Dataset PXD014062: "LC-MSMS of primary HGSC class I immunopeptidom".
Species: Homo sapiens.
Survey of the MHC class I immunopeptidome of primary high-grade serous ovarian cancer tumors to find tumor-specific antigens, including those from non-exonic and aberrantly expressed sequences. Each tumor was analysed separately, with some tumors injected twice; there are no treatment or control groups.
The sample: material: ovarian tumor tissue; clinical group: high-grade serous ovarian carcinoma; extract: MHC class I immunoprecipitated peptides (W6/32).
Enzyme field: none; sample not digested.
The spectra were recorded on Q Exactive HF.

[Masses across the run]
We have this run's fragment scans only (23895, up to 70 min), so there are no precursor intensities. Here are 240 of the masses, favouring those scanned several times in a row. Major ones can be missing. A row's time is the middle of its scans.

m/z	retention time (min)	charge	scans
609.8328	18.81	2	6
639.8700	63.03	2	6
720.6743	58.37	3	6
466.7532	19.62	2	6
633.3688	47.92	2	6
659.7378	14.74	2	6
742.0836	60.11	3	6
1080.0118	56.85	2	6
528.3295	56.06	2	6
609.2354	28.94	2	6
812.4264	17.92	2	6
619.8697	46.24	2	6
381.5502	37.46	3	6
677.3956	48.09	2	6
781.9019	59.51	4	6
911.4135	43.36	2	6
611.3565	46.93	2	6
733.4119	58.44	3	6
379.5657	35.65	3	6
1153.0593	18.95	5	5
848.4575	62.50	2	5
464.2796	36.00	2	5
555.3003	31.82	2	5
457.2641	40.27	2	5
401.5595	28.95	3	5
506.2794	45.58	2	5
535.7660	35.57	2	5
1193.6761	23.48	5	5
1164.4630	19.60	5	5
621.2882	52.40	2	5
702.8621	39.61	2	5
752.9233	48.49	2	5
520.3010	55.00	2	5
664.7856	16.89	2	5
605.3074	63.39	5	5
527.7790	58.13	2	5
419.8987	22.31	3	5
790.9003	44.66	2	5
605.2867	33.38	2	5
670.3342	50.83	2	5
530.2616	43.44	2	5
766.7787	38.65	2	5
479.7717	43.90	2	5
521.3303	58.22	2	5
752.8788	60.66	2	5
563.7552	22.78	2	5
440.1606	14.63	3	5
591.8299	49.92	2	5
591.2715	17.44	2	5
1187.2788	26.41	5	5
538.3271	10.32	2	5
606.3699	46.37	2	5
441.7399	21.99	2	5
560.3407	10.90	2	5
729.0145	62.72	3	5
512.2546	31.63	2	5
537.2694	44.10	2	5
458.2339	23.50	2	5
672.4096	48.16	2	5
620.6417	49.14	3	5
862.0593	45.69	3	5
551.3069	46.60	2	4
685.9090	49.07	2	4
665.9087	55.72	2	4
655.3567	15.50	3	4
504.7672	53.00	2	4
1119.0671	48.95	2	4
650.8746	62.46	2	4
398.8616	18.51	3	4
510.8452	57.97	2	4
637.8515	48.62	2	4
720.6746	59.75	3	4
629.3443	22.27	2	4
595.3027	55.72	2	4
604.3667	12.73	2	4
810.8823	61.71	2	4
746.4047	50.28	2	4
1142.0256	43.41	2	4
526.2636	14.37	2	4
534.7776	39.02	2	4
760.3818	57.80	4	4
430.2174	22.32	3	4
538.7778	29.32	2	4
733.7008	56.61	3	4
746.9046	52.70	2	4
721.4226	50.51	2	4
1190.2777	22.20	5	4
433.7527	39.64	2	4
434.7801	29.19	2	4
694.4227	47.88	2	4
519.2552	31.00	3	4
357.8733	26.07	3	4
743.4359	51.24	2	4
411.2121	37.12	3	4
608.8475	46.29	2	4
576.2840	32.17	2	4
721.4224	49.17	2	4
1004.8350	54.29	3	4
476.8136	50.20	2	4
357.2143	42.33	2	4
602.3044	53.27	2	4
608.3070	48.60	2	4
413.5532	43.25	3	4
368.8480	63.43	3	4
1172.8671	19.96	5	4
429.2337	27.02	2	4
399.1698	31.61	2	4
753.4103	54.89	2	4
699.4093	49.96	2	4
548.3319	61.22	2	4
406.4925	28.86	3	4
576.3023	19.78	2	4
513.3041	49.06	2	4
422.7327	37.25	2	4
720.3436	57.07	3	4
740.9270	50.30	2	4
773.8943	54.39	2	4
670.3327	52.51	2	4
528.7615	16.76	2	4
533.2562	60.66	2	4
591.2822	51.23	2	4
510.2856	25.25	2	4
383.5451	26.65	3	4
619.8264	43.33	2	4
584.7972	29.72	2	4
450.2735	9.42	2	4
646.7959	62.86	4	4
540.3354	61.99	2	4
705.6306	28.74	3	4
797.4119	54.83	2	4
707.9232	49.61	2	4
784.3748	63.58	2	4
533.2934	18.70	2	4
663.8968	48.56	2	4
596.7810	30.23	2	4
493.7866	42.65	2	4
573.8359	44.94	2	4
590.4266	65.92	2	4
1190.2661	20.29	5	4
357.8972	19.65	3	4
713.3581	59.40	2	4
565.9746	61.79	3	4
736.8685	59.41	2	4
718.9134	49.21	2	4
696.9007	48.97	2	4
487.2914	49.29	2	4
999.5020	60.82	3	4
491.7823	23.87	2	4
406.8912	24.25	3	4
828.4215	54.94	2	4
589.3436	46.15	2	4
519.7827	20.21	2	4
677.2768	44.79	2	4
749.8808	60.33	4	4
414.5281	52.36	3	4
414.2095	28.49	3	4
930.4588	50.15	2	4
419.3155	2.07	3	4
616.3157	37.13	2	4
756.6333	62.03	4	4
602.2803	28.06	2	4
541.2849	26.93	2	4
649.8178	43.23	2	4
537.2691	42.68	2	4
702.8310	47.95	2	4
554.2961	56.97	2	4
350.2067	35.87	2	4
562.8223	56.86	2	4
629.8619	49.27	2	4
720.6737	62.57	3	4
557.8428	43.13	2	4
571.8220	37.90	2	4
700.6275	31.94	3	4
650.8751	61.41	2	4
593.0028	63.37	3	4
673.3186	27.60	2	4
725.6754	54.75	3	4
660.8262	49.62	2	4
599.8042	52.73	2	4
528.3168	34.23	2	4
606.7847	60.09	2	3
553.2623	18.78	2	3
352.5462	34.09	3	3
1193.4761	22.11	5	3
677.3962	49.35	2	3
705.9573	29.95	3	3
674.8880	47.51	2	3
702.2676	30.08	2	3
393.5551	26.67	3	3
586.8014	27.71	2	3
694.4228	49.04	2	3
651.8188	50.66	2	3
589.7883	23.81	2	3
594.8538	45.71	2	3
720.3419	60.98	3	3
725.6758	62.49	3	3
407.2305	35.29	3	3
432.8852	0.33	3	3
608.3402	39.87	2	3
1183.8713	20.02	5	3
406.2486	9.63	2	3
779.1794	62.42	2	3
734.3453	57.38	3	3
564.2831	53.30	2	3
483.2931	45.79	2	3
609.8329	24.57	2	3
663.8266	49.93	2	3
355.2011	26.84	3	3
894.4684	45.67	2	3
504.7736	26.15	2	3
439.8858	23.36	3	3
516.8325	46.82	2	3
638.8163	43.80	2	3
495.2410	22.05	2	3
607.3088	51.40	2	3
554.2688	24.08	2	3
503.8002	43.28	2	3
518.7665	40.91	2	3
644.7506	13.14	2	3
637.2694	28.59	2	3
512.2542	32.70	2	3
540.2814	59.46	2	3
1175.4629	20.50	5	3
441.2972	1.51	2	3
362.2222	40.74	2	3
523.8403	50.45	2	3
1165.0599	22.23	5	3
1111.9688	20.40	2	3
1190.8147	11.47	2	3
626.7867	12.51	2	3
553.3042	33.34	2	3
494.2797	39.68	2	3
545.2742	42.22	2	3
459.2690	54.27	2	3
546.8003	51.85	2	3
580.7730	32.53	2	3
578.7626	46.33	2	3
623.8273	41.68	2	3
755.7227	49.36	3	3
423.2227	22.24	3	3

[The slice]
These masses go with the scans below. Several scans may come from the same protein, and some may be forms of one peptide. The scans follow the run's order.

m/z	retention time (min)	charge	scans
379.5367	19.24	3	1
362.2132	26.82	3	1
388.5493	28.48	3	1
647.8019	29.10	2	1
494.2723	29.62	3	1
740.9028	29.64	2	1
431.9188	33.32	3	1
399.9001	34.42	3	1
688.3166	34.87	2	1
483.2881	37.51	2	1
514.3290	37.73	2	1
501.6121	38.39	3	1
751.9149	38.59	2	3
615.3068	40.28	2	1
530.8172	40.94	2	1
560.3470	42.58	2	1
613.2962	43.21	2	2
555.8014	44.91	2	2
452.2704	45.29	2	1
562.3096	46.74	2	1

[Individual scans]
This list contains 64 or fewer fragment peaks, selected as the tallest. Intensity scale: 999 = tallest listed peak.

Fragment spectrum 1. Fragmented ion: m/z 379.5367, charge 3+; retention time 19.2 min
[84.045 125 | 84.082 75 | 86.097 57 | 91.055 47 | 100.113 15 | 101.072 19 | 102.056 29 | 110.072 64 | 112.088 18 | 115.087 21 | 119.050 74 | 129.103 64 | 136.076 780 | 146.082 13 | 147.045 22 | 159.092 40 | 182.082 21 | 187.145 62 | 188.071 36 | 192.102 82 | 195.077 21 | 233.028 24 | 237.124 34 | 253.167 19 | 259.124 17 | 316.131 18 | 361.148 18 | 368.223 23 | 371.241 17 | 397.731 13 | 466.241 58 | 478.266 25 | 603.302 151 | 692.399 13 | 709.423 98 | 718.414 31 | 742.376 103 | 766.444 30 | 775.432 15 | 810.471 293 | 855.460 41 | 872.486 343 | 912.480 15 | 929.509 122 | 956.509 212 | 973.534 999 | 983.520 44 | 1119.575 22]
Candidate peptides:
1) YTLRHARGY (prob. 99%)
From: E3 ubiquitin-protein ligase HECTD1 (HECTD1, Q9ULT8)
Annotated peaks: 86.097 = imm(L/I), 110.072 = imm(H), 112.088 = imm(R-NH3), 136.076 = imm(Y), 182.082 = y1, 237.124 = a2, 371.241 = int. TLR, 466.241 = y4, 478.266 = b8²⁺, 603.302 = y5, 742.376 = y6-NH3, 855.460 = y7-NH3, 872.486 = y7, 956.509 = y8-NH3, 973.534 = y8

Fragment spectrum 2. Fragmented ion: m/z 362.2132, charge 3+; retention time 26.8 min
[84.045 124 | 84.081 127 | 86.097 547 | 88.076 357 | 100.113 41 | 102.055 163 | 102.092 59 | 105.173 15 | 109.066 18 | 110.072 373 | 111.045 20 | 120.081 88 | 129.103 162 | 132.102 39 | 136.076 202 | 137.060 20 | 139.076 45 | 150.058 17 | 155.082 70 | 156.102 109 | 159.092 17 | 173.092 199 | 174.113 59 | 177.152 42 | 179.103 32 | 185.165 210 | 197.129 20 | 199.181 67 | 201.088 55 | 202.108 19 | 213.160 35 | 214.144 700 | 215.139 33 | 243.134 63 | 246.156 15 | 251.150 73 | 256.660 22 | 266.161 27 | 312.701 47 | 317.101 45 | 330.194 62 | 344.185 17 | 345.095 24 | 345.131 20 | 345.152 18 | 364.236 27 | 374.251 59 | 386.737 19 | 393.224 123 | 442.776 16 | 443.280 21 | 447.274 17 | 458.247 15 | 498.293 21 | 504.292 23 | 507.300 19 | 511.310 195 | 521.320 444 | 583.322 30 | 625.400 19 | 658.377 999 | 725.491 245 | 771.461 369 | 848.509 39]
Candidate peptides:
1) AEILHKARF (prob. 99%)
From: Receptor-interacting serine/threonine-protein kinase 2 (RIPK2, O43353)
Annotated peaks: 84.045 = imm(E-H2O), 84.081 = imm(K-NH3), 86.097 = imm(L/I), 102.055 = imm(E), 110.072 = imm(H), 120.081 = imm(F), 173.092 = a2, 201.088 = b2, 215.139 = int. EI-CO, 243.134 = int. EI, 251.150 = int. LH, 266.161 = int. HK, 364.236 = int. ILH, 393.224 = y3, 442.776 = y7²⁺, 498.293 = y8-H2O²⁺, 504.292 = y4-NH3, 507.300 = y8²⁺, 521.320 = y4, 658.377 = y5, 771.461 = y6

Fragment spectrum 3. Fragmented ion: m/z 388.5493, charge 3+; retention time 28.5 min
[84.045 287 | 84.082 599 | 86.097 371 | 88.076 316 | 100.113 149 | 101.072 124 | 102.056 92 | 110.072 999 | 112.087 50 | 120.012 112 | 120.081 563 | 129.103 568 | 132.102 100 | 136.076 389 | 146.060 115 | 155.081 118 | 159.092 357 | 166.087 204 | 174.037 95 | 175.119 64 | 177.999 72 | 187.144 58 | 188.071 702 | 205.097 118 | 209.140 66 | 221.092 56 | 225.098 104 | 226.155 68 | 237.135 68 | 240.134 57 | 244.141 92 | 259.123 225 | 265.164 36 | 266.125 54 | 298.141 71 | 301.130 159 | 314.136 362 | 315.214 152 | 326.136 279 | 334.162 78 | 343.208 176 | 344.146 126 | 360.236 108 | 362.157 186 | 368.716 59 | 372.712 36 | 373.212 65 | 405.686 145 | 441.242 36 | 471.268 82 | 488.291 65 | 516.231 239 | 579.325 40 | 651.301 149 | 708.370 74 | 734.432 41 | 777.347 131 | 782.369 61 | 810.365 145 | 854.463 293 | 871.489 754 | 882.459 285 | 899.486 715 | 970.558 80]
Candidate peptides:
1) RSVQKYHVF (prob. 98%)
From: Probable ATP-dependent RNA helicase DDX60 (DDX60, Q8IY21)
Annotated peaks: 84.045 = imm(Q-NH3), 84.082 = imm(K-NH3), 101.072 = imm(Q), 110.072 = imm(H), 112.087 = imm(R-NH3), 120.081 = imm(F), 136.076 = imm(Y), 166.087 = y1, 244.141 = b2, 315.214 = a3, 343.208 = b3, 372.712 = b6-H2O²⁺, 441.242 = b7-H2O²⁺, 471.268 = b4, 871.489 = a7, 882.459 = b7-NH3, 899.486 = b7

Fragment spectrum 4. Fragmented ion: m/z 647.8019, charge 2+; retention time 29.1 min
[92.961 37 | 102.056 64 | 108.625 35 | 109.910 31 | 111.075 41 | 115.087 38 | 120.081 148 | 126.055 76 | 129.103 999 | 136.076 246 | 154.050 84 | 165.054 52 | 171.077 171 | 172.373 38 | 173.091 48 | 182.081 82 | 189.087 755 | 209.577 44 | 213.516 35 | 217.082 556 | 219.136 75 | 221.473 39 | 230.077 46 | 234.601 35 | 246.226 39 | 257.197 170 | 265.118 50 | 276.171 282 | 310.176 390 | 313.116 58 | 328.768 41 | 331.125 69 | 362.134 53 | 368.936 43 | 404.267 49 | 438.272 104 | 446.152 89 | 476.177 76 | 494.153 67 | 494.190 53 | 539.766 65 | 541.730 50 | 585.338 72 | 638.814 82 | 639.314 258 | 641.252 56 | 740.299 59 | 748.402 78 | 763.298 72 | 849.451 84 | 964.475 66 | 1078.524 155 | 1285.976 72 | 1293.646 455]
Candidate peptides:
1) SENDTYFKKY (prob. 99%)
From: Nesprin-2 (SYNE2, Q8WXH0)
Annotated peaks: 102.056 = imm(E), 120.081 = imm(F), 136.076 = imm(Y), 182.081 = y1, 189.087 = a2, 217.082 = b2, 230.077 = int. ND, 257.197 = int. KK, 265.118 = int. TY, 276.171 = int. FK, 310.176 = y2, 313.116 = b3-H2O, 331.125 = b3, 404.267 = int. FKK, 438.272 = y3, 446.152 = b4, 494.190 = int. NDTY, 539.766 = y8²⁺, 585.338 = y4, 748.402 = y5, 849.451 = y6, 964.475 = y7, 1078.524 = y8

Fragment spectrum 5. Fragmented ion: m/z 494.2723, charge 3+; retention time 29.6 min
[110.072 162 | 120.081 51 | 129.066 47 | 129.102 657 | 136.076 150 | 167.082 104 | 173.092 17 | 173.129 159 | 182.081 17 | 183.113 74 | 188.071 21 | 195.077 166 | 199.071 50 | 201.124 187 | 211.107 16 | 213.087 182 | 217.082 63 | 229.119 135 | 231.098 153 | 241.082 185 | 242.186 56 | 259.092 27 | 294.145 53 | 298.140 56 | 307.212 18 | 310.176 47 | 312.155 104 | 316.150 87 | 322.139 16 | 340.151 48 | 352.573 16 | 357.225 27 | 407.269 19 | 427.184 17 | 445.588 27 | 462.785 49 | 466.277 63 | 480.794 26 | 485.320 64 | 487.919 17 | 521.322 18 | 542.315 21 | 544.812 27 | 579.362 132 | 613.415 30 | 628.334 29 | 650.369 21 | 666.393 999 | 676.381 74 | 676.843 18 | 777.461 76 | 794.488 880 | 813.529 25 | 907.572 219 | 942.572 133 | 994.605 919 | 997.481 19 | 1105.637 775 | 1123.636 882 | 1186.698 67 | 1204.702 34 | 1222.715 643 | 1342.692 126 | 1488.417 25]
Candidate peptides:
1) EEVESLKSIRKY (prob. 99%)
From: Pantothenate kinase 3 (PANK3, Q9H999) (or a close relative)
Annotated peaks: 136.076 = imm(Y), 173.129 = int. SL-CO, 182.081 = y1, 183.113 = int. SL-H2O, 199.071 = int. ES-H2O, 201.124 = int. SL, 211.107 = int. EV-H2O, 217.082 = int. ES, 229.119 = int. EV, 231.098 = a2, 241.082 = b2-H2O, 242.186 = int. LK, 259.092 = b2, 298.140 = int. VES-H2O, 310.176 = y2, 316.150 = int. VES, 340.151 = b3-H2O, 357.225 = int. SIR, 466.277 = y3, 485.320 = int. KSIR, 579.362 = y4, 650.369 = b11²⁺, 666.393 = y5, 676.381 = y11²⁺, 777.461 = y6-NH3, 794.488 = y6, 907.572 = y7, 994.605 = y8, 1105.637 = y9-H2O, 1204.702 = y10-H2O, 1222.715 = y10

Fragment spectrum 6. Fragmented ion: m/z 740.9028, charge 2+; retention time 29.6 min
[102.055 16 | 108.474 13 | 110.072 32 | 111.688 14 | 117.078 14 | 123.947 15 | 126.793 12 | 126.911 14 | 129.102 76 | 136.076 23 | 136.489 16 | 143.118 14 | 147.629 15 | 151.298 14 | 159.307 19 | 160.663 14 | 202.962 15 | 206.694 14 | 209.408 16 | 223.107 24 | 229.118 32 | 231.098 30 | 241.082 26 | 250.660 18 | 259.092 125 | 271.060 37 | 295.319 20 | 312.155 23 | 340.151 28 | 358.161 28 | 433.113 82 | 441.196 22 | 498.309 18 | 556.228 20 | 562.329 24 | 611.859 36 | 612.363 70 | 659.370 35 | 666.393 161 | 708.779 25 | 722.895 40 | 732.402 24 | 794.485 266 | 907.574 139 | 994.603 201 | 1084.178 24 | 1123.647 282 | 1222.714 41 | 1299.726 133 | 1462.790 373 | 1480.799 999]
The same neutral mass as scan 5, in a different charge state and at about the same time. Shared peaks include scan 5's b2, y5, y6, y7, y8 and y10.
Candidate peptides:
1) EEVESLKSIRKY (prob. 99%)
From: Pantothenate kinase 3 (PANK3, Q9H999) (or a close relative)
Annotated peaks: 102.055 = a1, 136.076 = imm(Y), 229.118 = int. EV, 231.098 = a2, 241.082 = b2-H2O, 259.092 = b2, 340.151 = b3-H2O, 358.161 = b3, 556.228 = b5-H2O, 562.329 = y9²⁺, 611.859 = y10²⁺, 666.393 = y5, 794.485 = y6, 907.574 = y7, 994.603 = y8, 1123.647 = y9, 1222.714 = y10, 1299.726 = b11, 1480.799 = precursor

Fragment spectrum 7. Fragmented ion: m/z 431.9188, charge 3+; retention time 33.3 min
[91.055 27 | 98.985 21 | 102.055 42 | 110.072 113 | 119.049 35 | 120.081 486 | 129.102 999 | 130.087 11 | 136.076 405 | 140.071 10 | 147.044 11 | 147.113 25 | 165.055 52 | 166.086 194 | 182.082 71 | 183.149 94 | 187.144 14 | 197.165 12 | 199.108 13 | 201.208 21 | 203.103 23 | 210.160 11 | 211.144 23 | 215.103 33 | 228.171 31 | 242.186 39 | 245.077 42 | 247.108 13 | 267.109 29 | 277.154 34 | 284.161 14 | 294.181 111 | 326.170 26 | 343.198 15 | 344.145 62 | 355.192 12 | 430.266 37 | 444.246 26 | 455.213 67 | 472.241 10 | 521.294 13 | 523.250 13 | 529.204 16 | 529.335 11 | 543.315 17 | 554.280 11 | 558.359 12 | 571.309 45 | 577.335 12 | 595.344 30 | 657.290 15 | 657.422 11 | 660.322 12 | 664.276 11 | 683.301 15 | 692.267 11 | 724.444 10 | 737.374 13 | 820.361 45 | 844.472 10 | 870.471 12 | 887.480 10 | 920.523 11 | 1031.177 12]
Candidate peptides:
1) KVDEVKSTIKF (prob. 99%)
From: Large ribosomal subunit protein uL1 (RPL10A, P62906)
Annotated peaks: 102.055 = imm(E), 120.081 = imm(F), 166.086 = y1, 210.160 = b2-H2O, 211.144 = b2-NH3, 228.171 = b2, 277.154 = y2-NH3, 294.181 = y2, 326.170 = b3-NH3, 343.198 = b3, 344.145 = int. VDE, 430.266 = int. KSTI, 444.246 = b8²⁺, 455.213 = b4-NH3, 472.241 = b4, 543.315 = a5, 554.280 = b5-NH3, 571.309 = b5, 577.335 = y5-H2O, 595.344 = y5, 887.480 = b8

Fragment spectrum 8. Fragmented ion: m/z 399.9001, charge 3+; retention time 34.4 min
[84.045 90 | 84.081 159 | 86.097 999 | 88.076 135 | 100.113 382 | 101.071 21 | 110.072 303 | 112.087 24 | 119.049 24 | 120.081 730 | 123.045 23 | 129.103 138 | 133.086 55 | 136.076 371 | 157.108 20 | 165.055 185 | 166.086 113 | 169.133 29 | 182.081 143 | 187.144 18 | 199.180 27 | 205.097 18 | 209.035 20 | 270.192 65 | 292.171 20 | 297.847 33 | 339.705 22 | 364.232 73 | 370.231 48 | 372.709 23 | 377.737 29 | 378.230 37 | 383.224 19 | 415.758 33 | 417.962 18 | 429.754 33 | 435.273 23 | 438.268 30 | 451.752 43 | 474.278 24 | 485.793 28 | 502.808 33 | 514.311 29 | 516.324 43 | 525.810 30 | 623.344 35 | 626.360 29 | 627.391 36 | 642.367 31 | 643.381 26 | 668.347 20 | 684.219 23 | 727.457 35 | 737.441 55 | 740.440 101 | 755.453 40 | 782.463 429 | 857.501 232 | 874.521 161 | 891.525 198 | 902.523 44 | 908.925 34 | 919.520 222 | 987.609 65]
Candidate peptides:
1) RIINERHLF (prob. 60%)
From: Protein mono-ADP-ribosyltransferase TIPARP (TIPARP, Q7Z3E1), if the peptide is right
Annotated peaks: 84.045 = imm(E-H2O), 86.097 = imm(L/I), 110.072 = imm(H), 112.087 = imm(R-NH3), 120.081 = imm(F), 166.086 = y1, 270.192 = b2, 383.224 = b6-NH3²⁺, 451.752 = b7-NH3²⁺, 626.360 = b5, 782.463 = b6, 891.525 = a7, 919.520 = b7

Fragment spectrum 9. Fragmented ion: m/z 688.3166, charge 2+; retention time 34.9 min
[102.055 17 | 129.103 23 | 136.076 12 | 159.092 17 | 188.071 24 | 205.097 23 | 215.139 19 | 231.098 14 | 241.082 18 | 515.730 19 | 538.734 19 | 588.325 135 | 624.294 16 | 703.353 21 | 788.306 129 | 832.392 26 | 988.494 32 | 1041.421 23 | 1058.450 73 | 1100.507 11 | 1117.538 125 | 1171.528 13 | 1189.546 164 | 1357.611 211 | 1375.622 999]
Candidate peptides:
1) EEEREDNRLW (prob. 99%)
From: Protein prune homolog 2 (PRUNE2, Q8WUY3)
Annotated peaks: 102.055 = a1, 159.092 = imm(W), 205.097 = y1, 231.098 = a2, 241.082 = b2-H2O, 588.325 = y4, 703.353 = y5, 788.306 = b6, 832.392 = y6, 988.494 = y7, 1041.421 = b8-NH3, 1058.450 = b8, 1100.507 = y8-NH3, 1117.538 = y8, 1171.528 = b9, 1375.622 = precursor

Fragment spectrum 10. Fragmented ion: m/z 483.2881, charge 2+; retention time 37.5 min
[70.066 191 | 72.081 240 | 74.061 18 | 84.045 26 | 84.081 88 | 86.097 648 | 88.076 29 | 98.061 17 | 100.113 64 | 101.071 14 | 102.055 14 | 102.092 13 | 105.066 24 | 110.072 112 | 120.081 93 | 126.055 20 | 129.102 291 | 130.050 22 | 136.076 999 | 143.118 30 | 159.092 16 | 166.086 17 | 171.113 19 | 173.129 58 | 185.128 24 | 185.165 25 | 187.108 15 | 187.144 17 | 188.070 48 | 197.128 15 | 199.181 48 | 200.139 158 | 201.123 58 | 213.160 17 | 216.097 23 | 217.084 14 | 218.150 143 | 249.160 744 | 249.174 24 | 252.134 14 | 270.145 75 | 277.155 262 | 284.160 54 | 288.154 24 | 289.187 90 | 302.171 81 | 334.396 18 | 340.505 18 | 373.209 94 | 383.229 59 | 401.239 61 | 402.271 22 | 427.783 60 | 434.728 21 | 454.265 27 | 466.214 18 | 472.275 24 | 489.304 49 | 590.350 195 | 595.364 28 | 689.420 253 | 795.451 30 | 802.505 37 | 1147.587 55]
Candidate peptides:
1) YLVTSIAKA (prob. 99%)
From: Phosphatidylinositol-3,5-bisphosphate 3-phosphatase MTMR4 (MTMR4, Q9NYA4)
Annotated peaks: 72.081 = imm(V), 74.061 = imm(T), 84.081 = imm(K-NH3), 86.097 = imm(L/I), 136.076 = imm(Y), 185.128 = int. IA, 185.165 = int. LV-CO, 200.139 = y2-H2O, 201.123 = y2-NH3, 213.160 = int. LV, 218.150 = y2, 249.160 = a2, 270.145 = int. VTS-H2O, 277.155 = b2, 284.160 = int. TSI-H2O, 288.154 = int. VTS, 289.187 = y3, 302.171 = int. TSI, 373.209 = int. TSIA, 401.239 = int. LVTS, 402.271 = y4, 472.275 = y5-NH3, 489.304 = y5, 590.350 = y6, 689.420 = y7, 802.505 = y8

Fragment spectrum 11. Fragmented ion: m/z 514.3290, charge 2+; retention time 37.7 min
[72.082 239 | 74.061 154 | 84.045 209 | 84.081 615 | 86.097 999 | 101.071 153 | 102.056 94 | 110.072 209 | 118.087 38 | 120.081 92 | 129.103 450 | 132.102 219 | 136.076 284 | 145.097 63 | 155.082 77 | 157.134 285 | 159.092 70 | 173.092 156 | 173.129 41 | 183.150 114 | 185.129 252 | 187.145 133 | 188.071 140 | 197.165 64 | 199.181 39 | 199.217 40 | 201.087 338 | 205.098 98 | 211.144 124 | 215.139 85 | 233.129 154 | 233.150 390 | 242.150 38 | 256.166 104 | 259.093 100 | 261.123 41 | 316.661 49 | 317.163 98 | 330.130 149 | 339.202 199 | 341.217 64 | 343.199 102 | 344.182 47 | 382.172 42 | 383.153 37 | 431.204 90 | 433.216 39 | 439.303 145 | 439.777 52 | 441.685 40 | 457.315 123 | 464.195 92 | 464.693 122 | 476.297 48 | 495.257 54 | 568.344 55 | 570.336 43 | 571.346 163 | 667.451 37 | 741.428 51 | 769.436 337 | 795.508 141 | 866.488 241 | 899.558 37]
Candidate peptides:
1) KSKLPLQTI (prob. 99%)
From: Protein HID1 (HID1, Q8IV36)
Annotated peaks: 74.061 = imm(T), 84.045 = imm(Q-NH3), 84.081 = imm(K-NH3), 86.097 = imm(L/I), 101.071 = imm(Q), 132.102 = y1, 215.139 = y2-H2O, 233.150 = y2, 339.202 = int. PLQ, 343.199 = y3-H2O, 344.182 = y3-NH3, 439.303 = b4-H2O, 439.777 = b8-H2O²⁺, 457.315 = b4, 571.346 = y5, 667.451 = b6, 795.508 = b7, 899.558 = y8

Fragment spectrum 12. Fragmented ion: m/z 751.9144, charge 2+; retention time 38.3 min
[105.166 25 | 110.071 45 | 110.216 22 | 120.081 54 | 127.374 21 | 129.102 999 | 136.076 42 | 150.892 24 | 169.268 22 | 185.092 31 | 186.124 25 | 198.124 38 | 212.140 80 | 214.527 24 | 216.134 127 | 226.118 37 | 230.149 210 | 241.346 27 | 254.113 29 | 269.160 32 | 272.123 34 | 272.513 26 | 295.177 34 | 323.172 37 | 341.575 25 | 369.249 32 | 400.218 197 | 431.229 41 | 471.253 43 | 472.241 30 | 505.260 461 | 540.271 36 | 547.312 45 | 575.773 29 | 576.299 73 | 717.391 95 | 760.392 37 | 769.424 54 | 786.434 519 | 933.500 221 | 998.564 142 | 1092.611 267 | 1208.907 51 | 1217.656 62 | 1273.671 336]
Candidate peptides:
1) TKGPSVFPLAPSSKS (prob. 90%)
From: Immunoglobulin gamma-1 heavy chain (P0DOX5) (or a close relative)
Annotated peaks: 120.081 = imm(F), 185.092 = int. PS, 186.124 = int. KG, 212.140 = b2-H2O, 216.134 = y2-H2O, 230.149 = b2, 254.113 = int. PSS-H2O, 269.160 = b3-H2O, 272.123 = int. PSS, 400.218 = int. PSSK, 431.229 = int. PSVF, 471.253 = b5, 505.260 = y5, 576.299 = y6, 717.391 = b7, 786.434 = y8, 933.500 = y9, 998.564 = b10, 1273.671 = y13

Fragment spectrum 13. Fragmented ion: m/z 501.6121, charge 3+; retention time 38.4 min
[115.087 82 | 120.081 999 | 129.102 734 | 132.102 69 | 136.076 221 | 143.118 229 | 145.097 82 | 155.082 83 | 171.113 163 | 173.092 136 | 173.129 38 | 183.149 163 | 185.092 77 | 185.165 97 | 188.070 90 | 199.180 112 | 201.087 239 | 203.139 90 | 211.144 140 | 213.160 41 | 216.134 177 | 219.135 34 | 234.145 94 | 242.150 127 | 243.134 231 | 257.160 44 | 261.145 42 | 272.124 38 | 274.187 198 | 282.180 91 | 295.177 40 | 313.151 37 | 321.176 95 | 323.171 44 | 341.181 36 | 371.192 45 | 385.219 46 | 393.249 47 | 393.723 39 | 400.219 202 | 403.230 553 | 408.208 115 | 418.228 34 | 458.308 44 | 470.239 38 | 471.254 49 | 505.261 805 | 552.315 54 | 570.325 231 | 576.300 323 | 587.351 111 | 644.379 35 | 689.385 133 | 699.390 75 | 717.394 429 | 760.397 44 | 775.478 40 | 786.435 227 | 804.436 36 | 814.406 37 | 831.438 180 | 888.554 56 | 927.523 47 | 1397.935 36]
Same neutral mass as scan 12, in a different charge state and at about the same time. Shared peaks include scan 12's b5, b7, y5, y6 and y8.
Candidate peptides:
1) TKGPSVFPLAPSSKS (prob. 98%)
From: Immunoglobulin gamma-1 heavy chain (P0DOX5) (or a close relative)
Annotated peaks: 120.081 = imm(F), 155.082 = int. GP, 183.149 = int. PL-CO, 185.092 = int. PS, 211.144 = int. PL, 216.134 = y2-H2O, 234.145 = y2, 272.124 = int. PSS, 282.180 = int. PLA, 321.176 = y3, 341.181 = int. GPSV, 393.723 = y8²⁺, 400.219 = int. PSSK, 408.208 = y4, 471.254 = b5, 505.261 = y5, 552.315 = b6-H2O, 570.325 = b6, 576.300 = y6, 689.385 = y7, 699.390 = b14²⁺, 717.394 = b7, 786.435 = y8, 927.523 = b9

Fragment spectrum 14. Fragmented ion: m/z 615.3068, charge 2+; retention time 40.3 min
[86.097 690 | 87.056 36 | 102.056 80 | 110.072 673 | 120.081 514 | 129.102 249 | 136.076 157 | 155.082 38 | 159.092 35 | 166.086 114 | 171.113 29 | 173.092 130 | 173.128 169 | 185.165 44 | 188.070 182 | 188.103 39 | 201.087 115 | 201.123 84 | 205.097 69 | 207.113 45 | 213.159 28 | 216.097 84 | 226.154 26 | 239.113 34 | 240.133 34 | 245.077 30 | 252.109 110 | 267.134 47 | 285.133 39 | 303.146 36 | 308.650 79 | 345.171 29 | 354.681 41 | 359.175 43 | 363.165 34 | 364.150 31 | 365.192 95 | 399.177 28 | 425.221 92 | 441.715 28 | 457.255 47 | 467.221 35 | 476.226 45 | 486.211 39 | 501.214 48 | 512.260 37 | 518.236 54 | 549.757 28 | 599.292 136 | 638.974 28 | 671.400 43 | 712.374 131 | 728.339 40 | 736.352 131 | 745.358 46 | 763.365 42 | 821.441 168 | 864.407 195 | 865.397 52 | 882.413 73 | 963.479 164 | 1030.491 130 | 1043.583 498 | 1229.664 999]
Candidate peptides:
1) ISFHNIHNTF (prob. 99%)
From: Mitotic checkpoint protein BUB3 (BUB3, O43684)
Annotated peaks: 86.097 = imm(L/I), 87.056 = imm(N), 110.072 = imm(H), 120.081 = imm(F), 166.086 = y1, 173.128 = a2, 188.103 = int. NT-CO, 201.123 = b2, 216.097 = int. NT, 252.109 = int. HN, 267.134 = y2, 285.133 = int. FH, 363.165 = y3-H2O, 364.150 = y3-NH3, 365.192 = int. HNI, 399.177 = int. FHN, 425.221 = b7²⁺, 441.715 = y7²⁺, 486.211 = int. SFHN, 501.214 = y4-NH3, 512.260 = int. FHNI, 518.236 = y4, 549.757 = y9-H2O²⁺, 599.292 = b5, 712.374 = b6, 728.339 = y6-NH3, 745.358 = y6, 864.407 = y7-H2O, 865.397 = y7-NH3, 882.413 = y7, 963.479 = b8

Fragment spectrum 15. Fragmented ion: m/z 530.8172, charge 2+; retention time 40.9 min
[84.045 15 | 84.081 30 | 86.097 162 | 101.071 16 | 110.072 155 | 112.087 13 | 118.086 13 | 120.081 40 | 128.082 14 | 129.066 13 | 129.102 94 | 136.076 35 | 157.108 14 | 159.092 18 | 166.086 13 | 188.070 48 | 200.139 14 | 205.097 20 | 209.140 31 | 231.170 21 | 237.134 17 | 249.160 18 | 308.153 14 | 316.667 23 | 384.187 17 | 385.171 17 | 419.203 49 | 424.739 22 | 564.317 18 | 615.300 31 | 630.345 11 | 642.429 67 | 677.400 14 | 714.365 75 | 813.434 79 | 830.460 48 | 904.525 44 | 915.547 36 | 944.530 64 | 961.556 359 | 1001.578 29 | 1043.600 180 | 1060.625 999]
Candidate peptides:
1) RFDGRVVLV (prob. 90%)
From: Peroxisomal multifunctional enzyme type 2 (HSD17B4, P51659)
Annotated peaks: 86.097 = imm(L/I), 112.087 = imm(R-NH3), 118.086 = y1, 120.081 = imm(F), 231.170 = y2, 308.153 = b5-NH3²⁺, 316.667 = b5²⁺, 419.203 = b3, 615.300 = b5-NH3, 642.429 = y6, 714.365 = b6-NH3, 813.434 = b7-NH3, 830.460 = b7, 904.525 = y8, 1060.625 = precursor

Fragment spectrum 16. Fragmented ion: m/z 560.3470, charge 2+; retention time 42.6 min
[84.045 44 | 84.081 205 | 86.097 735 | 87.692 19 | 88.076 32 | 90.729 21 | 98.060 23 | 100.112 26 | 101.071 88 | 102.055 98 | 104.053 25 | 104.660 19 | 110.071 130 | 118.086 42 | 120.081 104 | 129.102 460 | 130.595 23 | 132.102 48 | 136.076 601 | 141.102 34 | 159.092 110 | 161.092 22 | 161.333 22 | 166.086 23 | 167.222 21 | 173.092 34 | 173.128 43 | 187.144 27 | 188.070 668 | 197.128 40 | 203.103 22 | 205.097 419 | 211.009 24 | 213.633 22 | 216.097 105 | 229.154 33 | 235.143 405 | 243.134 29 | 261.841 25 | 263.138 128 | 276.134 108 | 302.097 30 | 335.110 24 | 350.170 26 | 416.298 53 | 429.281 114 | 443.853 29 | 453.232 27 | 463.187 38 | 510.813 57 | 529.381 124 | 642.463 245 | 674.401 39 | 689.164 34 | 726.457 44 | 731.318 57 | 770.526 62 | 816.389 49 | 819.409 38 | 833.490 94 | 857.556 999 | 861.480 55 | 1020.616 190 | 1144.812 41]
Candidate peptides:
1) VYSQILRKL (prob. 99%)
From: Nuclear pore complex protein Nup85 (NUP85, Q9BW27)
Annotated peaks: 84.045 = imm(Q-NH3), 84.081 = imm(K-NH3), 86.097 = imm(L/I), 101.071 = imm(Q), 132.102 = y1, 136.076 = imm(Y), 216.097 = int. SQ, 235.143 = a2, 263.138 = b2, 350.170 = b3, 416.298 = y3, 429.281 = y7²⁺, 510.813 = y8²⁺, 529.381 = y4, 642.463 = y5, 770.526 = y6, 857.556 = y7, 1020.616 = y8

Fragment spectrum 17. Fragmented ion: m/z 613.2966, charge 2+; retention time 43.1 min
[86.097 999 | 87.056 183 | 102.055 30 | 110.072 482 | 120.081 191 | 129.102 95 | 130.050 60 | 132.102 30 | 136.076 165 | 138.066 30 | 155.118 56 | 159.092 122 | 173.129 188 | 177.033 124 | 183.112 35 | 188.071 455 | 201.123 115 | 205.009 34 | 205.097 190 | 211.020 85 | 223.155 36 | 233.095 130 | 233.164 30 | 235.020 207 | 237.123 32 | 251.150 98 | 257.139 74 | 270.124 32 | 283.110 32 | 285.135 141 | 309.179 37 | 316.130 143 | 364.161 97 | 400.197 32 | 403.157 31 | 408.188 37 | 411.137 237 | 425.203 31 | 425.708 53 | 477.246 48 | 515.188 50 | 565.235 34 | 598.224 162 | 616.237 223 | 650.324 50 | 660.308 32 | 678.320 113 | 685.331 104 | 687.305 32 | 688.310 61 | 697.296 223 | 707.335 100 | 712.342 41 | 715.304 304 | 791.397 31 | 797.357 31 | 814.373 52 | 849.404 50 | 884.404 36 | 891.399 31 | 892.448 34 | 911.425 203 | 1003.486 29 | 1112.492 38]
Candidate peptides:
1) ISNPEHLTEW (prob. 99%)
From: Probable ATP-dependent RNA helicase DDX60 (DDX60, Q8IY21)
Annotated peaks: 86.097 = imm(L/I), 87.056 = imm(N), 102.055 = imm(E), 110.072 = imm(H), 159.092 = imm(W), 173.129 = a2, 183.112 = b2-H2O, 201.123 = b2, 205.097 = y1, 316.130 = y2-H2O, 364.161 = int. PEH, 477.246 = int. PEHL, 650.324 = a6, 660.308 = b6-H2O, 678.320 = b6, 685.331 = y5, 707.335 = int. PEHLTE, 791.397 = b7, 814.373 = y6, 892.448 = b8, 911.425 = y7, 1003.486 = b9-H2O, 1112.492 = y9

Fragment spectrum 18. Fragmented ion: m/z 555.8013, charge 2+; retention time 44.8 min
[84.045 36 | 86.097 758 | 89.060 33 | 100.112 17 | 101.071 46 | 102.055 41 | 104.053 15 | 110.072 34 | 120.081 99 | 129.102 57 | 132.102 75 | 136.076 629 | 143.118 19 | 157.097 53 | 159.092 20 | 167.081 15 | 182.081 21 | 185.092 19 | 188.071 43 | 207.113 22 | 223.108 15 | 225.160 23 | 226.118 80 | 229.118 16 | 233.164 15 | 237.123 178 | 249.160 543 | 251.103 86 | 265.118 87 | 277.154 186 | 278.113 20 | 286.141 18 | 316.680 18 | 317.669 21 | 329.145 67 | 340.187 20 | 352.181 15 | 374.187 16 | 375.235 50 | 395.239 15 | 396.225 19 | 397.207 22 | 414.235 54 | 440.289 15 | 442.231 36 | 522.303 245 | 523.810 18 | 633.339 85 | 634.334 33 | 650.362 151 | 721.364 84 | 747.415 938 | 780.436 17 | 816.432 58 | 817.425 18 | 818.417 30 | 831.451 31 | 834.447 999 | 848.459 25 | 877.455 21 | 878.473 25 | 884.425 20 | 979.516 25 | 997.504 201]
Candidate peptides:
1) IYSPQFSRL (prob. 99%)
From: Myosin-IIIb (MYO3B, Q8WXR4)
Annotated peaks: 84.045 = imm(Q-NH3), 86.097 = imm(L/I), 101.071 = imm(Q), 120.081 = imm(F), 132.102 = y1, 136.076 = imm(Y), 157.097 = int. SP-CO, 167.081 = int. SP-H2O, 185.092 = int. SP, 223.108 = int. YS-CO, 226.118 = int. PQ, 249.160 = a2, 251.103 = int. YS, 277.154 = b2, 316.680 = y5-H2O²⁺, 375.235 = y3, 522.303 = y4, 633.339 = y5-NH3, 650.362 = y5, 747.415 = y6, 816.432 = y7-H2O, 817.425 = y7-NH3, 834.447 = y7, 997.504 = y8

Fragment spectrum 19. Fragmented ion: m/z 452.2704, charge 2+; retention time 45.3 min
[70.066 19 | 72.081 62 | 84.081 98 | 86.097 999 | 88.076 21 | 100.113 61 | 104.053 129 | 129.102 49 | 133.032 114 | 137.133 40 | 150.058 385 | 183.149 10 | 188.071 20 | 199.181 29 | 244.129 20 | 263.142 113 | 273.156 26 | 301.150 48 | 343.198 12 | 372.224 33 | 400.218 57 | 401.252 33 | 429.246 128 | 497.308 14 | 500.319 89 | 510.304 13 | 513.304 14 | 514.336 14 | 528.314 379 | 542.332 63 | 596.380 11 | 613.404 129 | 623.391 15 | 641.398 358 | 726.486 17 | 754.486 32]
Candidate peptides:
1) KGSGVVIIM (prob. 99%)
From: Peroxisomal multifunctional enzyme type 2 (HSD17B4, P51659)
Annotated peaks: 72.081 = imm(V), 84.081 = imm(K-NH3), 86.097 = imm(L/I), 104.053 = imm(M), 150.058 = y1, 244.129 = int. SGV, 263.142 = y2, 273.156 = b3, 301.150 = int. GSGV, 343.198 = int. SGVV, 401.252 = a5, 429.246 = b5, 500.319 = a6, 510.304 = b6-H2O, 528.314 = b6, 613.404 = a7, 623.391 = b7-H2O, 641.398 = b7, 726.486 = a8, 754.486 = b8

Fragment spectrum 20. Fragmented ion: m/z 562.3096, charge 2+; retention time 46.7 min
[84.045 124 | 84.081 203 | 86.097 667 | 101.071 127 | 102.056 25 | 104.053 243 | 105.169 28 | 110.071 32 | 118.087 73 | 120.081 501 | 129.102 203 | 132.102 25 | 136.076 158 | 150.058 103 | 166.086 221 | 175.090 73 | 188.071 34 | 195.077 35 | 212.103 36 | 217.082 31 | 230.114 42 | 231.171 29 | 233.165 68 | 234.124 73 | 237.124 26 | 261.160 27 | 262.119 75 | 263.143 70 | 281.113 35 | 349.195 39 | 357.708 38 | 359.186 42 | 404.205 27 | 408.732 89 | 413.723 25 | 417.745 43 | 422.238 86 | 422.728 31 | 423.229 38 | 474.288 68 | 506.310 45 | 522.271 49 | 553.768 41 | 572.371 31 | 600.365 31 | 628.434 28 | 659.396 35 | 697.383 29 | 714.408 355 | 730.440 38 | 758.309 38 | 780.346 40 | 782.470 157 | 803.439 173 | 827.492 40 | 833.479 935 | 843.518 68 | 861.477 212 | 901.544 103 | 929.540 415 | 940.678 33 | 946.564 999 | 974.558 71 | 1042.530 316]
Candidate peptides: unassigned

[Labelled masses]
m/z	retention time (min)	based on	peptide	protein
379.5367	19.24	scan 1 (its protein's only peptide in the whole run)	YTLRHARGY	HECTD1 (rests on one peptide)
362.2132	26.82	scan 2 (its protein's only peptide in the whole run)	AEILHKARF	RIPK2 (rests on one peptide)
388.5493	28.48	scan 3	RSVQKYHVF	DDX60
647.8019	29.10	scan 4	SENDTYFKKY	SYNE2
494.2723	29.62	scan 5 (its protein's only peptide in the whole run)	EEVESLKSIRKY	PANK3 (or a close relative) (rests on one peptide)
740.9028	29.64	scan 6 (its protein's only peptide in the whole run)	EEVESLKSIRKY	PANK3 (or a close relative) (rests on one peptide)
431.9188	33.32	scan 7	KVDEVKSTIKF	RPL10A
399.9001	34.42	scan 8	RIINERHLF (uncertain)	TIPARP, if the peptide is right
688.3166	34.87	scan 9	EEEREDNRLW	PRUNE2
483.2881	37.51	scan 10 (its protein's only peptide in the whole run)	YLVTSIAKA	MTMR4 (rests on one peptide)
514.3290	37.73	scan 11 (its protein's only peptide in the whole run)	KSKLPLQTI	HID1 (rests on one peptide)
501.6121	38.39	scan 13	TKGPSVFPLAPSSKS	Immunoglobulin gamma-1 heavy chain (P0DOX5) (or a close relative)
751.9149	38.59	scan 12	TKGPSVFPLAPSSKS	Immunoglobulin gamma-1 heavy chain (P0DOX5) (or a close relative)
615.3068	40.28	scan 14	ISFHNIHNTF	BUB3
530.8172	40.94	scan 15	RFDGRVVLV	HSD17B4
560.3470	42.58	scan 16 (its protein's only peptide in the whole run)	VYSQILRKL	NUP85 (rests on one peptide)
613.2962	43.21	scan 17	ISNPEHLTEW	DDX60
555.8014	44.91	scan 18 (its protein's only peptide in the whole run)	IYSPQFSRL	MYO3B (rests on one peptide)
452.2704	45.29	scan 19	KGSGVVIIM	HSD17B4
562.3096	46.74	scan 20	not assigned	-

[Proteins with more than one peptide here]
- Scans 3 and 17: 2 peptides of Probable ATP-dependent RNA helicase DDX60 (DDX60, Q8IY21). These scans cover residues 530-538 and 921-930 of its 1712 residues.
- Scans 15 and 19: 2 peptides of Peroxisomal multifunctional enzyme type 2 (HSD17B4, P51659). These scans cover residues 6-14 and 435-443 of its 736 residues.